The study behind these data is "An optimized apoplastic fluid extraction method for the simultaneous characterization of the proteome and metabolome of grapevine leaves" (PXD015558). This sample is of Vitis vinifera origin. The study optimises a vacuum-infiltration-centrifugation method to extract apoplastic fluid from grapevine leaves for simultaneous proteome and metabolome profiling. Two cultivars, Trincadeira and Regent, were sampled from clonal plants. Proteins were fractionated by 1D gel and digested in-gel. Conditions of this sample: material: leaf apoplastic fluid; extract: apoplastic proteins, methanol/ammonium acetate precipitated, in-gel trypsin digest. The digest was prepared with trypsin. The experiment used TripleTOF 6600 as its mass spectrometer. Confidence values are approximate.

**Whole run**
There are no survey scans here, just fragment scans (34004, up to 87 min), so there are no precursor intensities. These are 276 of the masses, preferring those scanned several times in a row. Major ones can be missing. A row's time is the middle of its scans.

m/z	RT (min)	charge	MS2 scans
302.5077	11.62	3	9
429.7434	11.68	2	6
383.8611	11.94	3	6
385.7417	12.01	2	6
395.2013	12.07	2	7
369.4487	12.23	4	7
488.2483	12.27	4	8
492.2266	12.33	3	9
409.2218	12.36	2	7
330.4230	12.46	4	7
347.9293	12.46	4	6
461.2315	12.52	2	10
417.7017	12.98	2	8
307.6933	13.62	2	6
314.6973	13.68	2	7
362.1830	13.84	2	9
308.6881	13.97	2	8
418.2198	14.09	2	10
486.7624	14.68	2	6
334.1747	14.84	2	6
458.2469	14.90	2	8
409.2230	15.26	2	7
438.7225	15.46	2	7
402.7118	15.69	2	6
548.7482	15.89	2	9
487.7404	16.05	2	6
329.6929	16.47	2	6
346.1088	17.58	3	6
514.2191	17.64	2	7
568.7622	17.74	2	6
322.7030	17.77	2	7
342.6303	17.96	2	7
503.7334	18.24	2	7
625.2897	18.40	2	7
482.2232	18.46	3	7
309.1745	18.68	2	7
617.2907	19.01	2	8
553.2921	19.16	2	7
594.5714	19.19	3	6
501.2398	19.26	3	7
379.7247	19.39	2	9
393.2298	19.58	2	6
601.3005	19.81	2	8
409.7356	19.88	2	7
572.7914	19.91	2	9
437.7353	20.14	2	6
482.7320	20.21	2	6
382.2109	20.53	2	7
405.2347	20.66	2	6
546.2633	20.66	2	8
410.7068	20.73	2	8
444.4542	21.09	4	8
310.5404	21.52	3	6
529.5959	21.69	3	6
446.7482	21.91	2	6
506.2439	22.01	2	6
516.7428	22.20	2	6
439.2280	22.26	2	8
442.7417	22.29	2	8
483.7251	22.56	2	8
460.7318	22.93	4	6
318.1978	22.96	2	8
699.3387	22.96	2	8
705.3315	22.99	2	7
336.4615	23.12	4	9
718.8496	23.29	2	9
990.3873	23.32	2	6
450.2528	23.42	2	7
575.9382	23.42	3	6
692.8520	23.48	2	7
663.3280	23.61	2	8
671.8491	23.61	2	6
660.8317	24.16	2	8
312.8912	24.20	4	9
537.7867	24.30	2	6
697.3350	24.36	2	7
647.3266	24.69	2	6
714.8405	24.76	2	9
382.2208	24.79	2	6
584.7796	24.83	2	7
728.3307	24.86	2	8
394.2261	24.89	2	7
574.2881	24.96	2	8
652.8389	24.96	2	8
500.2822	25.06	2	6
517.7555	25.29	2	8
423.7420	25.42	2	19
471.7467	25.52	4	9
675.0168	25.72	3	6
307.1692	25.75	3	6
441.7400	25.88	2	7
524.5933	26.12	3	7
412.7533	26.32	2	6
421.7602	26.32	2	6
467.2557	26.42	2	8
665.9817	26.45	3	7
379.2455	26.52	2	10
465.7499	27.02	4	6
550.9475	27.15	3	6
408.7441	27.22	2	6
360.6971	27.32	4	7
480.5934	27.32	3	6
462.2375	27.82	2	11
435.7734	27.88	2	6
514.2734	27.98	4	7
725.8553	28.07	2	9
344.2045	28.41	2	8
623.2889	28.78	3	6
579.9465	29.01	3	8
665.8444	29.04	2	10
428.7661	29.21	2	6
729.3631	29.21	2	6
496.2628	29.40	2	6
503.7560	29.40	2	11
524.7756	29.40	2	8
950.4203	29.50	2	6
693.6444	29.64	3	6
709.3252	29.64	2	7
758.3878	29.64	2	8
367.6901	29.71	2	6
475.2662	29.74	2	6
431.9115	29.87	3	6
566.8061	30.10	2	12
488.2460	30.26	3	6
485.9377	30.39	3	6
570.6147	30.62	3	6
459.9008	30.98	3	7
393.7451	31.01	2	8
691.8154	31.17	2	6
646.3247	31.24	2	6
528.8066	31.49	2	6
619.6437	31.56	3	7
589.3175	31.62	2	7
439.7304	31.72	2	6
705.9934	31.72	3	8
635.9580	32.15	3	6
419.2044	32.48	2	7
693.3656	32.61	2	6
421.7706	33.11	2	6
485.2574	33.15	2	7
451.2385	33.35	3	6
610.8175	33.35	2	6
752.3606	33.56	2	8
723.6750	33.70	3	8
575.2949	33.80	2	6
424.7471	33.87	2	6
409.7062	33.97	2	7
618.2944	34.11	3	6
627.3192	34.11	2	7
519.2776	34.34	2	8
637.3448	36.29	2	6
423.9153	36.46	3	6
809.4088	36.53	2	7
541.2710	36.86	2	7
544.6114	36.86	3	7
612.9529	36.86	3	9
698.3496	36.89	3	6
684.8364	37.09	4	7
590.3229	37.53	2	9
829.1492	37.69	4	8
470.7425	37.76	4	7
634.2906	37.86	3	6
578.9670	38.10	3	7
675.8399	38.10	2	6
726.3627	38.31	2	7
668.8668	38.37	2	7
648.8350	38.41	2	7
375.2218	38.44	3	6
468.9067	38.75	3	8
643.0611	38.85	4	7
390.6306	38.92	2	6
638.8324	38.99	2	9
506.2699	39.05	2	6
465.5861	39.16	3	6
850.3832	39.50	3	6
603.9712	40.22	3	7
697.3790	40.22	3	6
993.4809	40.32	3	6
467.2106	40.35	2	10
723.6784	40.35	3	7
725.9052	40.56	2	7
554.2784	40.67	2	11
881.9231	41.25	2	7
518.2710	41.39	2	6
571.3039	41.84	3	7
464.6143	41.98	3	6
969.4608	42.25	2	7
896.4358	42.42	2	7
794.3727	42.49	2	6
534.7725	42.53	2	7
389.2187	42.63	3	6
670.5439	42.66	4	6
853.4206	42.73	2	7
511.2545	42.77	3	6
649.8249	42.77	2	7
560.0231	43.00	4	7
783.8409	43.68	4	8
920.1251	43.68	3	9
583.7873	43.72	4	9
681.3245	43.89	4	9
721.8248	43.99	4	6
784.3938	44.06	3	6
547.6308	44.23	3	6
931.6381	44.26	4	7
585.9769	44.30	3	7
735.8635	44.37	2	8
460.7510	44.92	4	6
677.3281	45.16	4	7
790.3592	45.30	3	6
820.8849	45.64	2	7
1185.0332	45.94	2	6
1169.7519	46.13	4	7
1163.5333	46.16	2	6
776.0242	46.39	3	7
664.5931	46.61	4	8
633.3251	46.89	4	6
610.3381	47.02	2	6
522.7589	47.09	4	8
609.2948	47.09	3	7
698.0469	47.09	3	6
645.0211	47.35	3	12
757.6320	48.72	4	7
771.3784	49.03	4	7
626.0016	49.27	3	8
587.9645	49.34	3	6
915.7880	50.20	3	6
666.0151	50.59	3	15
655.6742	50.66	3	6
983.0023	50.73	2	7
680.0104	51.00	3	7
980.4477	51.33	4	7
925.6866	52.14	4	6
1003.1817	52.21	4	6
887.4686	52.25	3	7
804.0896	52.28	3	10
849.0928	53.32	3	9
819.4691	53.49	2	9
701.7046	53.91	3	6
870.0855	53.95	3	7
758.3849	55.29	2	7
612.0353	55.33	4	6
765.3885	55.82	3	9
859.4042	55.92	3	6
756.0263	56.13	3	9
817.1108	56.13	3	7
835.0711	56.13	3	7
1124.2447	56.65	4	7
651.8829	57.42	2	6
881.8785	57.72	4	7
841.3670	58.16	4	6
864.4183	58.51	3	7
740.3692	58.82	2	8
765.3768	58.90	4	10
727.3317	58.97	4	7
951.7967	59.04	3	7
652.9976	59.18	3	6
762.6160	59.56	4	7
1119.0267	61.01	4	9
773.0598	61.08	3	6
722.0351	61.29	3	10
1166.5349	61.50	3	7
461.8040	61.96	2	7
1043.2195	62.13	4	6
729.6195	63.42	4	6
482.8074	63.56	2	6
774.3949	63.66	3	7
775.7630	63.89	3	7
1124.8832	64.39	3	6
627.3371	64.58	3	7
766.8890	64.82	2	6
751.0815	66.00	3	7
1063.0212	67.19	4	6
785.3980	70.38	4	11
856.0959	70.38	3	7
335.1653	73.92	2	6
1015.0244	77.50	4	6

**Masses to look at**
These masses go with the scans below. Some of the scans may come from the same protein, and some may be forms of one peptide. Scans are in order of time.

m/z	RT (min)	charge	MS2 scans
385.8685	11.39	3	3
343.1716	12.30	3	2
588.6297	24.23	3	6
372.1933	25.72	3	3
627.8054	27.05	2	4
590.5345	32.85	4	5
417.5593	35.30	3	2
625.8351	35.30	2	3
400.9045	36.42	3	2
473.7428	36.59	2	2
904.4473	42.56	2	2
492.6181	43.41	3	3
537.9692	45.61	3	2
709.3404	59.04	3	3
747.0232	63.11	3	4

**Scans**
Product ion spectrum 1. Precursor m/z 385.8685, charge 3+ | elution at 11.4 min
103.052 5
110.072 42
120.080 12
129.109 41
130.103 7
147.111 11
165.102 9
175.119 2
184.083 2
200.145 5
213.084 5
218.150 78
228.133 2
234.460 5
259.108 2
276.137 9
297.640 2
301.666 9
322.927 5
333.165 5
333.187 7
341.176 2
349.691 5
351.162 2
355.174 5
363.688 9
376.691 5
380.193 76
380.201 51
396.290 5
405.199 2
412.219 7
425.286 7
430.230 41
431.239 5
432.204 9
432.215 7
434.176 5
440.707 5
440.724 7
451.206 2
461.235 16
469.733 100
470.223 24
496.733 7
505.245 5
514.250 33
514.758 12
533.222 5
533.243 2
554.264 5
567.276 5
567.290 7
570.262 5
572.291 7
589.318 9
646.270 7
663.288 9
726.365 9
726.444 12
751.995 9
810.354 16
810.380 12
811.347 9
Annotated peaks: y1 +K 147.111; y2 +A 218.150; y3 +D 333.187; y4 +P 430.230; y5 +H 567.290; y7++ +GQ 376.691; y8++ +Q 440.724; y9++ +F 514.250; b4 461.235; b5 +Q 589.318; b6 +H 726.365; b6++ 363.688; b7++ +P 412.219; b8++ +D 469.733; b9++ +A 505.245; y8-NH3++ 432.204; b5-NH3 572.291; b6-NH3++ 355.174; b9-NH3++ 496.733; p-NH3+++ 380.193; PD internal 213.084; FQ internal 276.137; QGQH internal 451.206; immonium H 110.072; immonium F 120.080; y4 isotope 431.239; y9++ isotope 514.758
What it could be:
- KFQGQHPDAK, 0.99

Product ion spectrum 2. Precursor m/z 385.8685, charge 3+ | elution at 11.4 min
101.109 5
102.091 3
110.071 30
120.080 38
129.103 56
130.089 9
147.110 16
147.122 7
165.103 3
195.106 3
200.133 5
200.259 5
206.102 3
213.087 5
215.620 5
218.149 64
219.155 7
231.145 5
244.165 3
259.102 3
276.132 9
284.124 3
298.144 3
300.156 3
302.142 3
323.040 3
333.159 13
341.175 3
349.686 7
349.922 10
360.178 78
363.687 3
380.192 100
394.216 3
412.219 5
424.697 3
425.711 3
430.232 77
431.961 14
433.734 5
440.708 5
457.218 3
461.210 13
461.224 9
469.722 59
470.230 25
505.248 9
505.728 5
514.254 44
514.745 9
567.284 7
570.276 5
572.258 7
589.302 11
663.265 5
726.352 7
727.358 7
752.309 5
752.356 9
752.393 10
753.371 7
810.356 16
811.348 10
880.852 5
Same precursor as scan 1 and at about the same time. Recurring here: that scan's b7++, b8++, b9++, y1, y2, y4, y5 and y9++.
Annotated peaks: y1 +K 147.110; y2 +A 218.149; y4 +PD 430.232; y4++ 215.620; y5 +H 567.284; y7 +GQ 752.356; y8++ +Q 440.708; y9++ +F 514.254; b5 589.302; b6 +H 726.352; b6++ 363.687; b7++ +P 412.219; b8++ +D 469.722; b9++ +A 505.248; y1-H2O 129.103; y1-NH3 130.089; y9-NH3++ 505.728; b5-NH3 572.258; b8-NH3++ 461.210; a1 101.109; p-NH3+++ 380.192; PD internal 213.087; FQ internal 276.132; PDA internal 284.124; FQG internal 333.159; immonium H 110.071; immonium F 120.080; y2 isotope 219.155; b8++ isotope 470.230; y7 isotope 753.371
What it could be:
- KFQGQHPDAK, 0.99

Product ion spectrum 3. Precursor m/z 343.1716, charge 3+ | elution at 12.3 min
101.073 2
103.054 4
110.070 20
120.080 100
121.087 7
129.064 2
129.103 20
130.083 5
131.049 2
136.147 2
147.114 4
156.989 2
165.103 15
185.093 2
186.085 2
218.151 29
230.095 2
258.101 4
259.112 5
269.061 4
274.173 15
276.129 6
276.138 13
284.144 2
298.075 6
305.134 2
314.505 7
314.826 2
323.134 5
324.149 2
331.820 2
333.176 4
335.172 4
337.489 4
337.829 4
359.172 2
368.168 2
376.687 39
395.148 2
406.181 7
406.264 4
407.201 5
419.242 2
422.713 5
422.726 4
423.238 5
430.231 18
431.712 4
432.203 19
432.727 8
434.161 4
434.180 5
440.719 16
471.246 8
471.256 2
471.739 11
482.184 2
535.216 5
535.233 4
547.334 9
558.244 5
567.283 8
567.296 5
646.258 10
Against scan 1, this peptide measures about 128.09 Da lighter. Shared peaks include that scan's y1, y2, y4, y5, y7++ and y8++.
Annotated peaks: y1 +K 147.114; y2 +A 218.151; y3 +D 333.176; y4 +P 430.231; y5 +H 567.283; y5++ 284.144; y7++ +GQ 376.687; y8++ +Q 440.719; b2 +FQ 276.138; y1-H2O 129.103; y1-NH3 130.083; y7-NH3++ 368.168; y8-H2O++ 431.712; b2-NH3 259.112; b8-H2O++ 432.203; p-NH3+++ 337.489; QG internal 186.085; immonium Q 101.073; immonium H 110.070; immonium F 120.080; p-NH3+++ isotope 337.829
What it could be:
- FQGQHPDAK, 0.99

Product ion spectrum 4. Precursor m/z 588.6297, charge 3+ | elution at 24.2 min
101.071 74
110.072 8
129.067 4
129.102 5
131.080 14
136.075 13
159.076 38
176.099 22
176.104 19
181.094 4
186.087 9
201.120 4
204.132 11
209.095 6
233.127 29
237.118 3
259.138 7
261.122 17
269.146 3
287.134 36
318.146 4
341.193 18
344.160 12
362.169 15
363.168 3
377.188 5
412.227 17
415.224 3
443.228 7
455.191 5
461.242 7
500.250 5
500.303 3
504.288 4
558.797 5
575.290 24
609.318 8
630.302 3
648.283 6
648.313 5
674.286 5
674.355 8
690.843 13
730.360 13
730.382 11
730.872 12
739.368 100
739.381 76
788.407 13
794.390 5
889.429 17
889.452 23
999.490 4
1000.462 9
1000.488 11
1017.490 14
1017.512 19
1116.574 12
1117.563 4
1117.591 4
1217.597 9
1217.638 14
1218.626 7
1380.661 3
Annotated peaks: y2 +GK 204.132; y3 +H 341.193; y4 +A 412.227; y5 +Y 575.290; y6 +V 674.355; y7 +N 788.407; y8 +T 889.452; y9 +Q 1017.512; y10 +V 1116.574; y10++ 558.797; y11 +T 1217.638; y11++ 609.318; y12 +Y 1380.661; y12++ 690.843; y13++ +P 739.381; b2 +TG 159.076; b3 +Q 287.134; b6 +PYT 648.313; y1-H2O 129.102; y9-H2O 999.490; y9-NH3 1000.488; y9-H2O++ 500.250; y13-NH3++ 730.872; y14-H2O++ 794.390; b6-H2O 630.302; b7-NH3 730.360; a2 131.080; a3 259.138; GQ internal 186.087; TV internal 201.120; PY-CO internal 233.127; PY internal 261.122; QTN internal 344.160; PYT internal 362.169; VQTN internal 443.228; PYTV internal 461.242; immonium Q 101.071; immonium H 110.072; immonium Y 136.075; PYT internal isotope 363.168; y10 isotope 1117.563; y10 isotope 1117.591; y11 isotope 1218.626
What it could be:
- TGQPYTVQTNVYAHGK, 0.99

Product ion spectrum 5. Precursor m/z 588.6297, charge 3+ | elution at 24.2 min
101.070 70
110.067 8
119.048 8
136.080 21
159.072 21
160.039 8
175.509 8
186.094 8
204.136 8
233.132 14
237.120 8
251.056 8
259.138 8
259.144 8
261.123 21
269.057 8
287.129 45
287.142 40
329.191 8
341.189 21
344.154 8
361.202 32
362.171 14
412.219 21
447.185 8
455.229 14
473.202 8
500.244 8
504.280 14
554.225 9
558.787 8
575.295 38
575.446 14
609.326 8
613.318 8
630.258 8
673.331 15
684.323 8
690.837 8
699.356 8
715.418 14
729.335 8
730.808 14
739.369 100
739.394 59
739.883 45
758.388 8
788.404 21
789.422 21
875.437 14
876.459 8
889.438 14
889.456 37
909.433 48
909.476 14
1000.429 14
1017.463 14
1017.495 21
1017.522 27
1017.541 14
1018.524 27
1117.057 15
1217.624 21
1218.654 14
Same precursor as scan 4 and at about the same time. The peaks in common include that scan's y7, y8, y9, y10++, y11, y11++, y12++ and y13++.
Annotated peaks: y2 +GK 204.136; y3 +H 341.189; y4 +A 412.219; y5 +Y 575.295; y7 +NV 788.404; y8 +T 889.456; y9 +Q 1017.522; y10++ +V 558.787; y11 +T 1217.624; y11++ 609.326; y12++ +Y 690.837; y13++ +P 739.369; b2 +TG 159.072; b3 +Q 287.129; b8 875.437; y9-H2O++ 500.244; b7-H2O 729.335; a3 259.138; QTN internal 344.154; PYT internal 362.171; immonium Q 101.070; y13++ isotope 739.883; y9 isotope 1018.524
What it could be:
- TGQPYTVQTNVYAHGK, 0.99

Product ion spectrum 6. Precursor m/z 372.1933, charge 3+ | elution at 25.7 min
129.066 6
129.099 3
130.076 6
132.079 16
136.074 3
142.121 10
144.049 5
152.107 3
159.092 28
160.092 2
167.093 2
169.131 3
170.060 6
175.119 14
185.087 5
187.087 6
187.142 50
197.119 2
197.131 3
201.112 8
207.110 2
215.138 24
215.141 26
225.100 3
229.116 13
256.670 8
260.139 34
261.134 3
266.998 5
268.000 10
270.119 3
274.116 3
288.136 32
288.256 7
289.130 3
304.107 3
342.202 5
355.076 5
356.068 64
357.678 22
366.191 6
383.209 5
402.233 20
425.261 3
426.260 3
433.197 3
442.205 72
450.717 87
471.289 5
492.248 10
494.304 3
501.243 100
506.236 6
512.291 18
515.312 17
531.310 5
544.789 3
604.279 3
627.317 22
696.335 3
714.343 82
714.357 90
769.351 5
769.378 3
Annotated peaks: y1 +R 175.119; y3 +HI 425.261; y4 +S 512.291; y5 +D 627.317; y6 +S 714.357; y6++ 357.678; y7++ +W 450.717; y8++ +T 501.243; b2 +IT 215.138; y6-H2O 696.335; y7-NH3++ 442.205; b2-H2O 197.131; b3-H2O 383.209; a2 187.142; p-H2O+++ 366.191; SH internal 225.100; TW-CO internal 260.139; TW-H2O internal 270.119; WS internal 274.116; TW internal 288.136; immonium W 159.092; immonium W isotope 160.092
What it could be:
- ITWSDSHIR, 0.99

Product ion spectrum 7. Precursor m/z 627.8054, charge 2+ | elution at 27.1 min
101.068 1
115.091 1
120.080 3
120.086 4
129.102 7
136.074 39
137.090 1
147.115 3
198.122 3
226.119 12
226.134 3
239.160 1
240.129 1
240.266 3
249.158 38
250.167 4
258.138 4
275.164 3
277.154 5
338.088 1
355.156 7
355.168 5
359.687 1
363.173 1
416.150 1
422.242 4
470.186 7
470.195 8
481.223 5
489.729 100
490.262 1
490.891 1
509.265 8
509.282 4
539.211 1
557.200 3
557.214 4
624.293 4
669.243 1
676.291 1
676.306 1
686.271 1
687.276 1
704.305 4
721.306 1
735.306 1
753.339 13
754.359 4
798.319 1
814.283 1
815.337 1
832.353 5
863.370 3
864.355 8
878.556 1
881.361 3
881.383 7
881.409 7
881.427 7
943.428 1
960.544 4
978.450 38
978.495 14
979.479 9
Annotated peaks: y1 +K 147.115; y2 +Q 275.164; y3 +F 422.242; y4 +S 509.265; y5 +D 624.293; y6 +E 753.339; y7 +Q 881.409; y8 +P 978.450; y8++ 489.729; b2 +YI 277.154; y1-H2O 129.102; y2-NH3 258.138; y6-H2O 735.306; y7-H2O 863.370; y7-NH3 864.355; y8-NH3++ 481.223; b7-H2O 815.337; a2 249.158; PQ-CO internal 198.122; PQ internal 226.119; PQE internal 355.156; PQED internal 470.186; PQEDS internal 557.214; immonium Q 101.068; immonium F 120.080; immonium Y 136.074
What it could be:
- YIPQEDSFQK, 0.99

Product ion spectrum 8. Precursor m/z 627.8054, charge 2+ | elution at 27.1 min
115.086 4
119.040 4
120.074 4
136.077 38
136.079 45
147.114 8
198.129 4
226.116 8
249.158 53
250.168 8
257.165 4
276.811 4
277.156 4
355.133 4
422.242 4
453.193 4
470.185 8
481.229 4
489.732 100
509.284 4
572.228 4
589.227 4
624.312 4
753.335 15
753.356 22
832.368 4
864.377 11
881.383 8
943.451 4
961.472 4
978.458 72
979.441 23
The same precursor as scan 7 and at about the same time. Recurring here: that scan's b2, y1, y3, y8 and y8++.
Annotated peaks: y1 +K 147.114; y3 +FQ 422.242; y8 978.458; y8++ 489.732; b2 +YI 277.156; y2-H2O 257.165; y7-NH3 864.377; a2 249.158; PQ-CO internal 198.129; PQ internal 226.116; PQED internal 470.185; immonium Y 136.077
What it could be:
- YIPQEDSFQK, 0.99

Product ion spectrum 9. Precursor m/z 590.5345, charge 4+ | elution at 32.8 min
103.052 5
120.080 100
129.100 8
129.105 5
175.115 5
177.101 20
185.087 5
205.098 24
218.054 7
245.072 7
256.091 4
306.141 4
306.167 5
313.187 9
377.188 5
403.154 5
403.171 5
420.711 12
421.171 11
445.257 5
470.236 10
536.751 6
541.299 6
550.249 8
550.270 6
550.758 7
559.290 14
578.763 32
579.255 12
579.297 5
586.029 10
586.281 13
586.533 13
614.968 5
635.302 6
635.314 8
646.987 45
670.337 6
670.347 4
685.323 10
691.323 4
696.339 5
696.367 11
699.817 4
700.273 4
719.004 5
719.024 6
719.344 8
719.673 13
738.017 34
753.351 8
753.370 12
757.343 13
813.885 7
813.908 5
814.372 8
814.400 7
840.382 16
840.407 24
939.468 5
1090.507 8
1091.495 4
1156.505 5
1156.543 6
Annotated peaks: y1 +R 175.115; y4 +QAA 445.257; y5 +N 559.290; y6 +H 696.367; y7 +G 753.370; y7++ 377.188; y8 +S 840.407; y8++ 420.711; y9 +V 939.468; y9++ 470.236; y10++ +C[Carbamidomethyl] 550.249; y11 +G 1156.543; y11++ 578.763; y12++ +L 635.314; y13++ +E 699.817; y14++ +D 757.343; y15++ +L 813.885; y18+++ +PSK 646.987; y19+++ +D 685.323; y20+++ +T 719.004; y21+++ +G 738.017; b2 +FG 205.098; b3 +T 306.141; b4 +D 421.171; b10 1090.507; y13-NH3++ 691.323; b4-H2O 403.154; b10-H2O++ 536.751; a2 177.101; p-H2O++++ 586.029; p-NH3++++ 586.281; DE internal 245.072; PSK internal 313.187; PSKLD internal 541.299; PSKLDE internal 670.337; immonium F 120.080; y10++ isotope 550.758; y11++ isotope 579.255; p-NH3++++ isotope 586.533; y20+++ isotope 719.344; y20+++ 2nd isotope 719.673; y15++ isotope 814.400; b10 isotope 1091.495
What it could be:
- FGTDPSKLDELGC[Carbamidomethyl]VSGHNQAAR, 0.99

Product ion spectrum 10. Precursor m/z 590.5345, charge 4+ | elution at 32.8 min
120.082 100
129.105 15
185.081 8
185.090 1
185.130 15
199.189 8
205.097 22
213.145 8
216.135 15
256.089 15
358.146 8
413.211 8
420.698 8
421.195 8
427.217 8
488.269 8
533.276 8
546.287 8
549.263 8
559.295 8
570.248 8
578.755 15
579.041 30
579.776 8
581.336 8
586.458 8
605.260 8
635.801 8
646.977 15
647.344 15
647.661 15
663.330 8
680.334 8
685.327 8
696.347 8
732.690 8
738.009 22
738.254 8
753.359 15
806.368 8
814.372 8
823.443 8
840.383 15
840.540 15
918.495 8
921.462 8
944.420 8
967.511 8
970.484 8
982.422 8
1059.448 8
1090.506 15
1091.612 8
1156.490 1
The same precursor as scan 9 and at about the same time. The peaks in common include that scan's b2, b10, y5, y7, y11++, y18+++, y19+++ and y21+++.
Annotated peaks: y5 559.295; y6 +H 696.347; y7 +G 753.359; y8 +S 840.383; y8++ 420.698; y11 +GC[Carbamidomethyl]V 1156.490; y11++ 578.755; y17++ 921.462; y18+++ +P 646.977; y19+++ +D 685.327; y21+++ +GT 738.009; b2 +FG 205.097; b6 605.260; b10 1090.506; y11-NH3++ 570.248; b9-NH3 944.420; PS internal 185.090; SK internal 216.135; immonium F 120.082; y8++ isotope 421.195
What it could be:
- FGTDPSKLDELGC[Carbamidomethyl]VSGHNQAAR, 0.99

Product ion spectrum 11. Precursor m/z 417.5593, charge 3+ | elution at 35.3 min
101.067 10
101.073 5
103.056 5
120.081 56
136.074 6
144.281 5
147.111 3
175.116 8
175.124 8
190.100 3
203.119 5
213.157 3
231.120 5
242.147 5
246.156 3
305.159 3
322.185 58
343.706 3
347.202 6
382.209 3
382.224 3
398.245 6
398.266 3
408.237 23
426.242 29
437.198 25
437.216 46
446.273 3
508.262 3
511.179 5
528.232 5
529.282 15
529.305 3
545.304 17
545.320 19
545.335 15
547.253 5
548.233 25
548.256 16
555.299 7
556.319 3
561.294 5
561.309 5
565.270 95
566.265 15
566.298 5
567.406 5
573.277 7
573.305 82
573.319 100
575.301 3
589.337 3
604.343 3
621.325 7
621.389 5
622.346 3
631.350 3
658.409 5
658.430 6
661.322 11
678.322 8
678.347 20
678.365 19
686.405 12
Annotated peaks: y1 +R 175.116; y2 +F 322.185; y3 +D 437.216; y4 +Q 565.270; y5 +L 678.365; b4 426.242; b5 +F 573.319; b6 +L 686.405; b6++ 343.706; y2-NH3 305.159; y4-H2O 547.253; y4-NH3 548.256; y5-NH3 661.322; b4-H2O 408.237; b5-H2O 555.299; a5 545.320; a6 658.409; LQ internal 242.147; immonium Q 101.073; immonium F 120.081; y4 isotope 566.265
What it could be:
- RPATFLQDFR, 0.99

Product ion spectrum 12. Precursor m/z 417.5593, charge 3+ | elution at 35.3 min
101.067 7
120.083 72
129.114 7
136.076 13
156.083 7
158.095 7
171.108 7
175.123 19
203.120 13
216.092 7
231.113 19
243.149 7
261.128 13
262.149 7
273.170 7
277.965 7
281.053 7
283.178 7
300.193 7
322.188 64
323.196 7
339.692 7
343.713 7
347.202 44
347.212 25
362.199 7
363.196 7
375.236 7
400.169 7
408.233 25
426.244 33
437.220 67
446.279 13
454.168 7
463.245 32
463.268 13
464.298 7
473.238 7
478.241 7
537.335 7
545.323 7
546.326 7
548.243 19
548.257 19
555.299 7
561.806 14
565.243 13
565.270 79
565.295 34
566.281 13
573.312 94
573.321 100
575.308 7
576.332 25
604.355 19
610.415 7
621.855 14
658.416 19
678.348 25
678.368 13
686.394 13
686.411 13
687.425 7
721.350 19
Same precursor as scan 11 and at about the same time. The peaks in common include that scan's b4, b5, b6, b6++, y2, y3 and y4.
Annotated peaks: y1 +R 175.123; y2 +F 322.188; y3 +D 437.220; y4 +Q 565.270; y5 +L 678.348; y5++ 339.692; b4 426.244; b5 +F 573.312; b6 +L 686.394; b6++ 343.713; y1-NH3 158.095; y4-NH3 548.243; b4-H2O 408.233; b5-H2O 555.299; a1 129.114; a5 545.323; immonium F 120.083; y2 isotope 323.196; y4 isotope 566.281
What it could be:
- RPATFLQDFR, 0.99

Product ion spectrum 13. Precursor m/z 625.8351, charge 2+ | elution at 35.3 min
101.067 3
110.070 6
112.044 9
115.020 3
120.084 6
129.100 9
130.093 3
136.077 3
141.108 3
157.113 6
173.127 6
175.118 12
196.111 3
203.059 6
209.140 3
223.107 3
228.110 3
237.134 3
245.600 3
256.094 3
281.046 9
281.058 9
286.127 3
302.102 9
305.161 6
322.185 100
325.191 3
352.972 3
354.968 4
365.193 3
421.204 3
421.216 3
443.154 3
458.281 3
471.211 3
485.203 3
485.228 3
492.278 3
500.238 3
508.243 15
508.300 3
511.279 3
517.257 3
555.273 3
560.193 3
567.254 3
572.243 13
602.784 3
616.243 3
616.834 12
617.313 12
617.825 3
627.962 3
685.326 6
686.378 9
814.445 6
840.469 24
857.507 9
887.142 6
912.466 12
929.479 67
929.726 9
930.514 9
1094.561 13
Same neutral mass as scan 12, at another charge and at about the same time. Shared peaks include that scan's b6, y1 and y2.
Annotated peaks: y1 +R 175.118; y2 +F 322.185; y9 1094.561; b3 +RPA 325.191; b6 +TFL 686.378; b7 +Q 814.445; b8 +D 929.479; y2-NH3 305.161; b2-NH3 237.134; b8-NH3 912.466; p-H2O++ 616.834; p-NH3++ 617.313; p-NH3++ isotope 617.825
What it could be:
- RPATFLQDFR, 0.99

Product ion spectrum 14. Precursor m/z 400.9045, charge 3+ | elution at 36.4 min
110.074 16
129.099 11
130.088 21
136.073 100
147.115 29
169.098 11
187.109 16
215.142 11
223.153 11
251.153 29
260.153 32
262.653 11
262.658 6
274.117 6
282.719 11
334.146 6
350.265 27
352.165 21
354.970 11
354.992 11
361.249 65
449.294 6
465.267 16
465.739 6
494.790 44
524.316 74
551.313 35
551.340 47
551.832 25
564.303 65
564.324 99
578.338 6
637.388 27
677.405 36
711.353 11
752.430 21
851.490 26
Annotated peaks: y1 +K 147.115; y3 +TI 361.249; y4 +Y 524.316; y4++ 262.658; y5 +I 637.388; y6 +D 752.430; y7 +V 851.490; y8++ +H 494.790; y9++ +I 551.313; b4 449.294; b5 +D 564.324; b6 +I 677.405; y1-NH3 130.088; TI internal 215.142; IH internal 251.153; HVD internal 352.165; immonium H 110.074; immonium Y 136.073
What it could be:
- VIHVDIYTIK, 0.99

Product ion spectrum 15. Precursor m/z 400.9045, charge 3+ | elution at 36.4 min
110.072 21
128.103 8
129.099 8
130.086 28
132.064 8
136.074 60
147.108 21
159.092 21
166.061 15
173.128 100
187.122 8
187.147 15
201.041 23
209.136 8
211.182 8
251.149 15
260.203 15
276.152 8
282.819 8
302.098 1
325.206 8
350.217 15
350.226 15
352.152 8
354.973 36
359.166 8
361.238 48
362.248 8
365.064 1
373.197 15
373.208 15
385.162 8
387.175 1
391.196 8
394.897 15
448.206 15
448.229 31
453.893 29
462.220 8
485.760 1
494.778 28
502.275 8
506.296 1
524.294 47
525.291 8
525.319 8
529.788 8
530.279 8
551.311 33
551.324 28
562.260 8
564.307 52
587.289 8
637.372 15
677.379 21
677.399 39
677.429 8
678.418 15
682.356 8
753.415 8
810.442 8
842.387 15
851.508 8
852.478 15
The same precursor as scan 14 and at about the same time. Recurring here: that scan's b6, y5, y7, y8++ and y9++.
Annotated peaks: y1 +K 147.108; y2 +I 260.203; y3 +T 361.238; y4 +Y 524.294; y5 +I 637.372; y7 +VD 851.508; y8++ +H 494.778; y9++ +I 551.324; b3 +VIH 350.217; b5 +VD 564.307; b6 +I 677.399; y1-H2O 129.099; y1-NH3 130.086; y4-H2O 506.296; y8-H2O++ 485.760; p-H2O+++ 394.897; IH internal 251.149; immonium H 110.072; immonium Y 136.074; y4 isotope 525.291
What it could be:
- VIHVDIYTIK, 0.99

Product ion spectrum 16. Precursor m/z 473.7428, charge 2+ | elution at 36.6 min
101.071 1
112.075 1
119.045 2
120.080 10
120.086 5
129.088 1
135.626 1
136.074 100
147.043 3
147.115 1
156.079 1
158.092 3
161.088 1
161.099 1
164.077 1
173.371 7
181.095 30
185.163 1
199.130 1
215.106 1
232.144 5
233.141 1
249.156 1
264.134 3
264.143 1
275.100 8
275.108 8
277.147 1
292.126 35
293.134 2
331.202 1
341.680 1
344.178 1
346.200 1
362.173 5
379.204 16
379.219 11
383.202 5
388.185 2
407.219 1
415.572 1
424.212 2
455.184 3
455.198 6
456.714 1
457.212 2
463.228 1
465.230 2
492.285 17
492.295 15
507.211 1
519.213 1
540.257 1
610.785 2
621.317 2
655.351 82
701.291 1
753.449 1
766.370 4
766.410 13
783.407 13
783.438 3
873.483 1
Annotated peaks: y2 +GR 232.144; y3 +F 379.204; y4 +L 492.295; y5 +Y 655.351; y6 +Q 783.407; b2 +YQ 292.126; b3 +Y 455.198; y1-NH3 158.092; y2-NH3 215.106; y3-NH3 362.173; y6-NH3 766.370; b2-NH3 275.100; a2 264.134; p-NH3++ 465.230; immonium Q 101.071; immonium F 120.080; immonium Y 136.074; b2 isotope 293.134
What it could be:
- YQYLFGR, 0.90

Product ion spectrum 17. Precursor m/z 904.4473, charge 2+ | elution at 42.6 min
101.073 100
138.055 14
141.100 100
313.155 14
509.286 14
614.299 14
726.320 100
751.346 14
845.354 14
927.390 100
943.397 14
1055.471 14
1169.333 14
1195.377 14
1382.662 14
Annotated peaks: y5 509.286; y7 +GC[Carbamidomethyl] 726.320; y9 +NS 927.390; y10 +Q 1055.471; y13 +VLD 1382.662; immonium Q 101.073
What it could be:
- AIQLVLDQNSGC[Carbamidomethyl]GFASK, 0.80

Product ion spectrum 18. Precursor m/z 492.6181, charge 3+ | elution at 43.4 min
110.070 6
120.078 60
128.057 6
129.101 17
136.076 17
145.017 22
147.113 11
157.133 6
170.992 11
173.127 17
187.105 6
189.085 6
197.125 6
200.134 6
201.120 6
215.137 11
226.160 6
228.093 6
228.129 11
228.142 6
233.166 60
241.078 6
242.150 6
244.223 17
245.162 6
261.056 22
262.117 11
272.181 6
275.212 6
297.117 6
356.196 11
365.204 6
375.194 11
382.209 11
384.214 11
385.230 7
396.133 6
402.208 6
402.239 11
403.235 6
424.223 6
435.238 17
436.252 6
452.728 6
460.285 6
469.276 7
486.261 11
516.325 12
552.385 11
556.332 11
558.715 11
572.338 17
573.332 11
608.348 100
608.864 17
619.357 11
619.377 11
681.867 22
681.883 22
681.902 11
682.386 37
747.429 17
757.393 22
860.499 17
Annotated peaks: y1 +K 147.113; y2 +K 275.212; y3 +C[Carbamidomethyl] 435.238; y5 +AL 619.357; y6 +Q 747.429; y7 +L 860.499; y10++ +NLQ 608.348; y11++ +F 681.883; b3 +LFN 375.194; y1-H2O 129.101; y8-NH3++ 486.261; a2 233.166; NLQ internal 356.196; NLQL internal 469.276
What it could be:
- LFNLQLQALC[Carbamidomethyl]KK, 0.99

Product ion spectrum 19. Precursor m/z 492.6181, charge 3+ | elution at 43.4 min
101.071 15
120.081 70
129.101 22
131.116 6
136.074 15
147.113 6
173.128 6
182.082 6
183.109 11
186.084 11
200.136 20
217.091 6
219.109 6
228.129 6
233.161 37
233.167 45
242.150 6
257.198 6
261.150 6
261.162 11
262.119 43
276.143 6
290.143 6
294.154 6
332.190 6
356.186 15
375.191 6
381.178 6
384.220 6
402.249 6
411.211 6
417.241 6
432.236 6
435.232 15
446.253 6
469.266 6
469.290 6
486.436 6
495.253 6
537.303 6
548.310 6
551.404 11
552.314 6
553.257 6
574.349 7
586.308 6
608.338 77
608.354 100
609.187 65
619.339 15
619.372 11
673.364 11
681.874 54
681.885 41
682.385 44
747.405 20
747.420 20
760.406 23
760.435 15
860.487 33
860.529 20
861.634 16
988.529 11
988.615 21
Same precursor as scan 18 and at about the same time. Recurring here: that scan's b3, y1, y3, y5, y6, y7, y10++ and y11++.
Annotated peaks: y1 +K 147.113; y3 +C[Carbamidomethyl]K 435.232; y4 +L 548.310; y5 +A 619.372; y6 +Q 747.420; y7 +L 860.487; y8 +Q 988.529; y10++ +NL 608.354; y11++ +F 681.885; b2 +LF 261.162; b3 +N 375.191; y1-H2O 129.101; y2-H2O 257.198; y11-NH3++ 673.364; a2 233.167; immonium Q 101.071; immonium F 120.081; y11++ isotope 682.385
What it could be:
- LFNLQLQALC[Carbamidomethyl]KK, 0.99

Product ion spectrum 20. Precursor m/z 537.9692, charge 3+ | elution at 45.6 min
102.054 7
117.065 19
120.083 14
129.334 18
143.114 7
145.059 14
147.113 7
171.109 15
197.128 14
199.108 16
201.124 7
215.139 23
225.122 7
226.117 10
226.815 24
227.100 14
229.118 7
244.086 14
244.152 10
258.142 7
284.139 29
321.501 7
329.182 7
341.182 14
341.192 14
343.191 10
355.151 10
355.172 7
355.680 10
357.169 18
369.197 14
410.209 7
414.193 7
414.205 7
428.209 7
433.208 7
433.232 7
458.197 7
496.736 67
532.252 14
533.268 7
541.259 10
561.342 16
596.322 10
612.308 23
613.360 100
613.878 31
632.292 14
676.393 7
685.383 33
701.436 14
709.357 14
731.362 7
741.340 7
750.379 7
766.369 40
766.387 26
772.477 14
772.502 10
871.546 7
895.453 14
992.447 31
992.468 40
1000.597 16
Annotated peaks: y1 +K 147.113; y6 701.436; y7 +A 772.502; y8 +V 871.546; y9 +E 1000.597; y11++ +PQ 613.360; y13++ +GS 685.383; b6 612.308; b7 +E 741.340; y13-H2O++ 676.393; b2-H2O 225.122; a1 102.054; a2 215.139; LGS internal 258.142; QEVA internal 428.209
What it could be:
- ELGSPQEVAEALIKK, 0.99

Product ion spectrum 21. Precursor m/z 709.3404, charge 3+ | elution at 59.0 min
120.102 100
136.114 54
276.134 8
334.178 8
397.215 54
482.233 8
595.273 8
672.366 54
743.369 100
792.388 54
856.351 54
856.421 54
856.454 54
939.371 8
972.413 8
Annotated peaks: y3 +YSK 397.215; y7 743.369; y8 +L 856.454; b3 +GLY 334.178; b7 856.421; b7-CH4SO 792.388; GAF internal 276.134
What it could be:
- GLYM[Oxidation]FDIGQNDLAGAFYSK, 0.85

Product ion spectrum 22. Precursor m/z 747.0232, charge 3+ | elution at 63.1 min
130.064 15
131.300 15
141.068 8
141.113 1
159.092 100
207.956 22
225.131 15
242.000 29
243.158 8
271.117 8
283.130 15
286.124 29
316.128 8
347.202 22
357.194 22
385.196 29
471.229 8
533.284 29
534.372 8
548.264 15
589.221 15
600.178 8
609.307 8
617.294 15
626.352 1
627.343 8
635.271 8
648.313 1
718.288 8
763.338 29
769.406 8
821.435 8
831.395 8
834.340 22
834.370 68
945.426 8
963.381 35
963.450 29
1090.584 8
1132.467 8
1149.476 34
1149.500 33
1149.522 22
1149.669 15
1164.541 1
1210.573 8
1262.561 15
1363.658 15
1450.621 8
Annotated peaks: y3 +ATR 347.202; y4 +W 533.284; y5 +D 648.313; y6 +D 763.338; y7 +A 834.370; y8 +E 963.450; y9 +W 1149.500; y10 +L 1262.561; y11 +T 1363.658; y12 +S 1450.621; b6 626.352; b10 1090.584; y8-H2O 945.426; y9-NH3 1132.467; b2-NH3 225.131; b6-NH3 609.307; PMG internal 286.124; WE internal 316.128; PMGV internal 385.196; PMGVY internal 548.264; immonium W 159.092
What it could be:
- LQPMGVYSTLWEADDWATR, 0.99

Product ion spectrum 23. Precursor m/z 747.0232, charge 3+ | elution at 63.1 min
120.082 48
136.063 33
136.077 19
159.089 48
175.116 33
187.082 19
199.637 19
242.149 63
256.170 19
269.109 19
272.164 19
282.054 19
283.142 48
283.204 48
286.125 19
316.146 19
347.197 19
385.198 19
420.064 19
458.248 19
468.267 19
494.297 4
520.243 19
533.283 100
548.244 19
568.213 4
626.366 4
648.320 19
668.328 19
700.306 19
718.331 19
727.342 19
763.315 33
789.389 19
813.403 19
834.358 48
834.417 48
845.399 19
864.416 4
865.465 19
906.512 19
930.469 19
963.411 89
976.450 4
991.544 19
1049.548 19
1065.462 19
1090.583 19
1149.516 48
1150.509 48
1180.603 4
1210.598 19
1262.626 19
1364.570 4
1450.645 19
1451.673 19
The same precursor as scan 22 and at about the same time. Shared peaks include that scan's b10, y3, y4, y5, y7, y9 and y12.
Annotated peaks: y1 +R 175.116; y3 +AT 347.197; y4 +W 533.283; y5 +D 648.320; y6 +D 763.315; y7 +A 834.358; y8 +E 963.411; y9 +W 1149.516; y10 +L 1262.626; y12 +ST 1450.645; b2 +LQ 242.149; b7 789.389; b10 +STL 1090.583; y5-NH3++ 316.146; PMG internal 286.125; PMGVY internal 548.244; immonium Y 136.077; immonium W 159.089; y9 isotope 1150.509
What it could be:
- LQPMGVYSTLWEADDWATR, 0.99

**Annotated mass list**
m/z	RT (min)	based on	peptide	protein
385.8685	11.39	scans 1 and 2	KFQGQHPDAK	Kinesin-like protein (A0ABY9D5Z3)
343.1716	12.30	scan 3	FQGQHPDAK	Kinesin-like protein (A0ABY9D5Z3)
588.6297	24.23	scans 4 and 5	TGQPYTVQTNVYAHGK	Xyloglucan endotransglucosylase/hydrolase (A0A438C3Q5)
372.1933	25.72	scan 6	ITWSDSHIR	Xyloglucan endotransglucosylase/hydrolase (A0A438C3Q5)
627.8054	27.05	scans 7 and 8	YIPQEDSFQK	Kinesin-like protein (A0ABY9D5Z3)
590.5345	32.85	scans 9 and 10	FGTDPSKLDELGC[Carbamidomethyl]VSGHNQAAR	Kinesin-like protein (A0ABY9D5Z3)
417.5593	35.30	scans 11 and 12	RPATFLQDFR	Xyloglucan endotransglucosylase/hydrolase (A0A438C3Q5)
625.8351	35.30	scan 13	RPATFLQDFR	Xyloglucan endotransglucosylase/hydrolase (A0A438C3Q5)
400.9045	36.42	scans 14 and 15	VIHVDIYTIK	Kinesin-like protein (A0ABY9D5Z3)
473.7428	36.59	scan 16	YQYLFGR	Xyloglucan endotransglucosylase/hydrolase (A0A438C3Q5)
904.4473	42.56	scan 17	AIQLVLDQNSGC[Carbamidomethyl]GFASK (uncertain)	Xyloglucan endotransglucosylase/hydrolase (A0A438C3Q5), if the peptide is right
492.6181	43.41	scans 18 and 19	LFNLQLQALC[Carbamidomethyl]KK	Kinesin-like protein (A0ABY9D5Z3)
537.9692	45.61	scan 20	ELGSPQEVAEALIKK	PsbP C-terminal domain-containing protein (A0ABY9D1S1)
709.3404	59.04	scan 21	GLYM[Oxidation]FDIGQNDLAGAFYSK	Kinesin-like protein (A0ABY9D5Z3)
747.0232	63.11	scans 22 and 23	LQPMGVYSTLWEADDWATR	Xyloglucan endotransglucosylase/hydrolase (A0A438C3Q5)

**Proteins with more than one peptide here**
- Scans 1, 2, 3, 7, 8, 9, 10, 14, 15, 18, 19 and 21: 7 peptides of Kinesin-like protein (VitviT2T_021065, A0ABY9D5Z3). These scans cover residues 588-616 and 665-717 of its 790 residues.
- Scans 4, 5, 6, 11, 12, 13, 16, 22 and 23: 5 peptides of Xyloglucan endotransglucosylase/hydrolase (XTH7_0, A0A438C3Q5). These scans cover residues 25-43, 67-73, 114-129 and 183-201 of its 288 residues. Scan 17 may belong here too.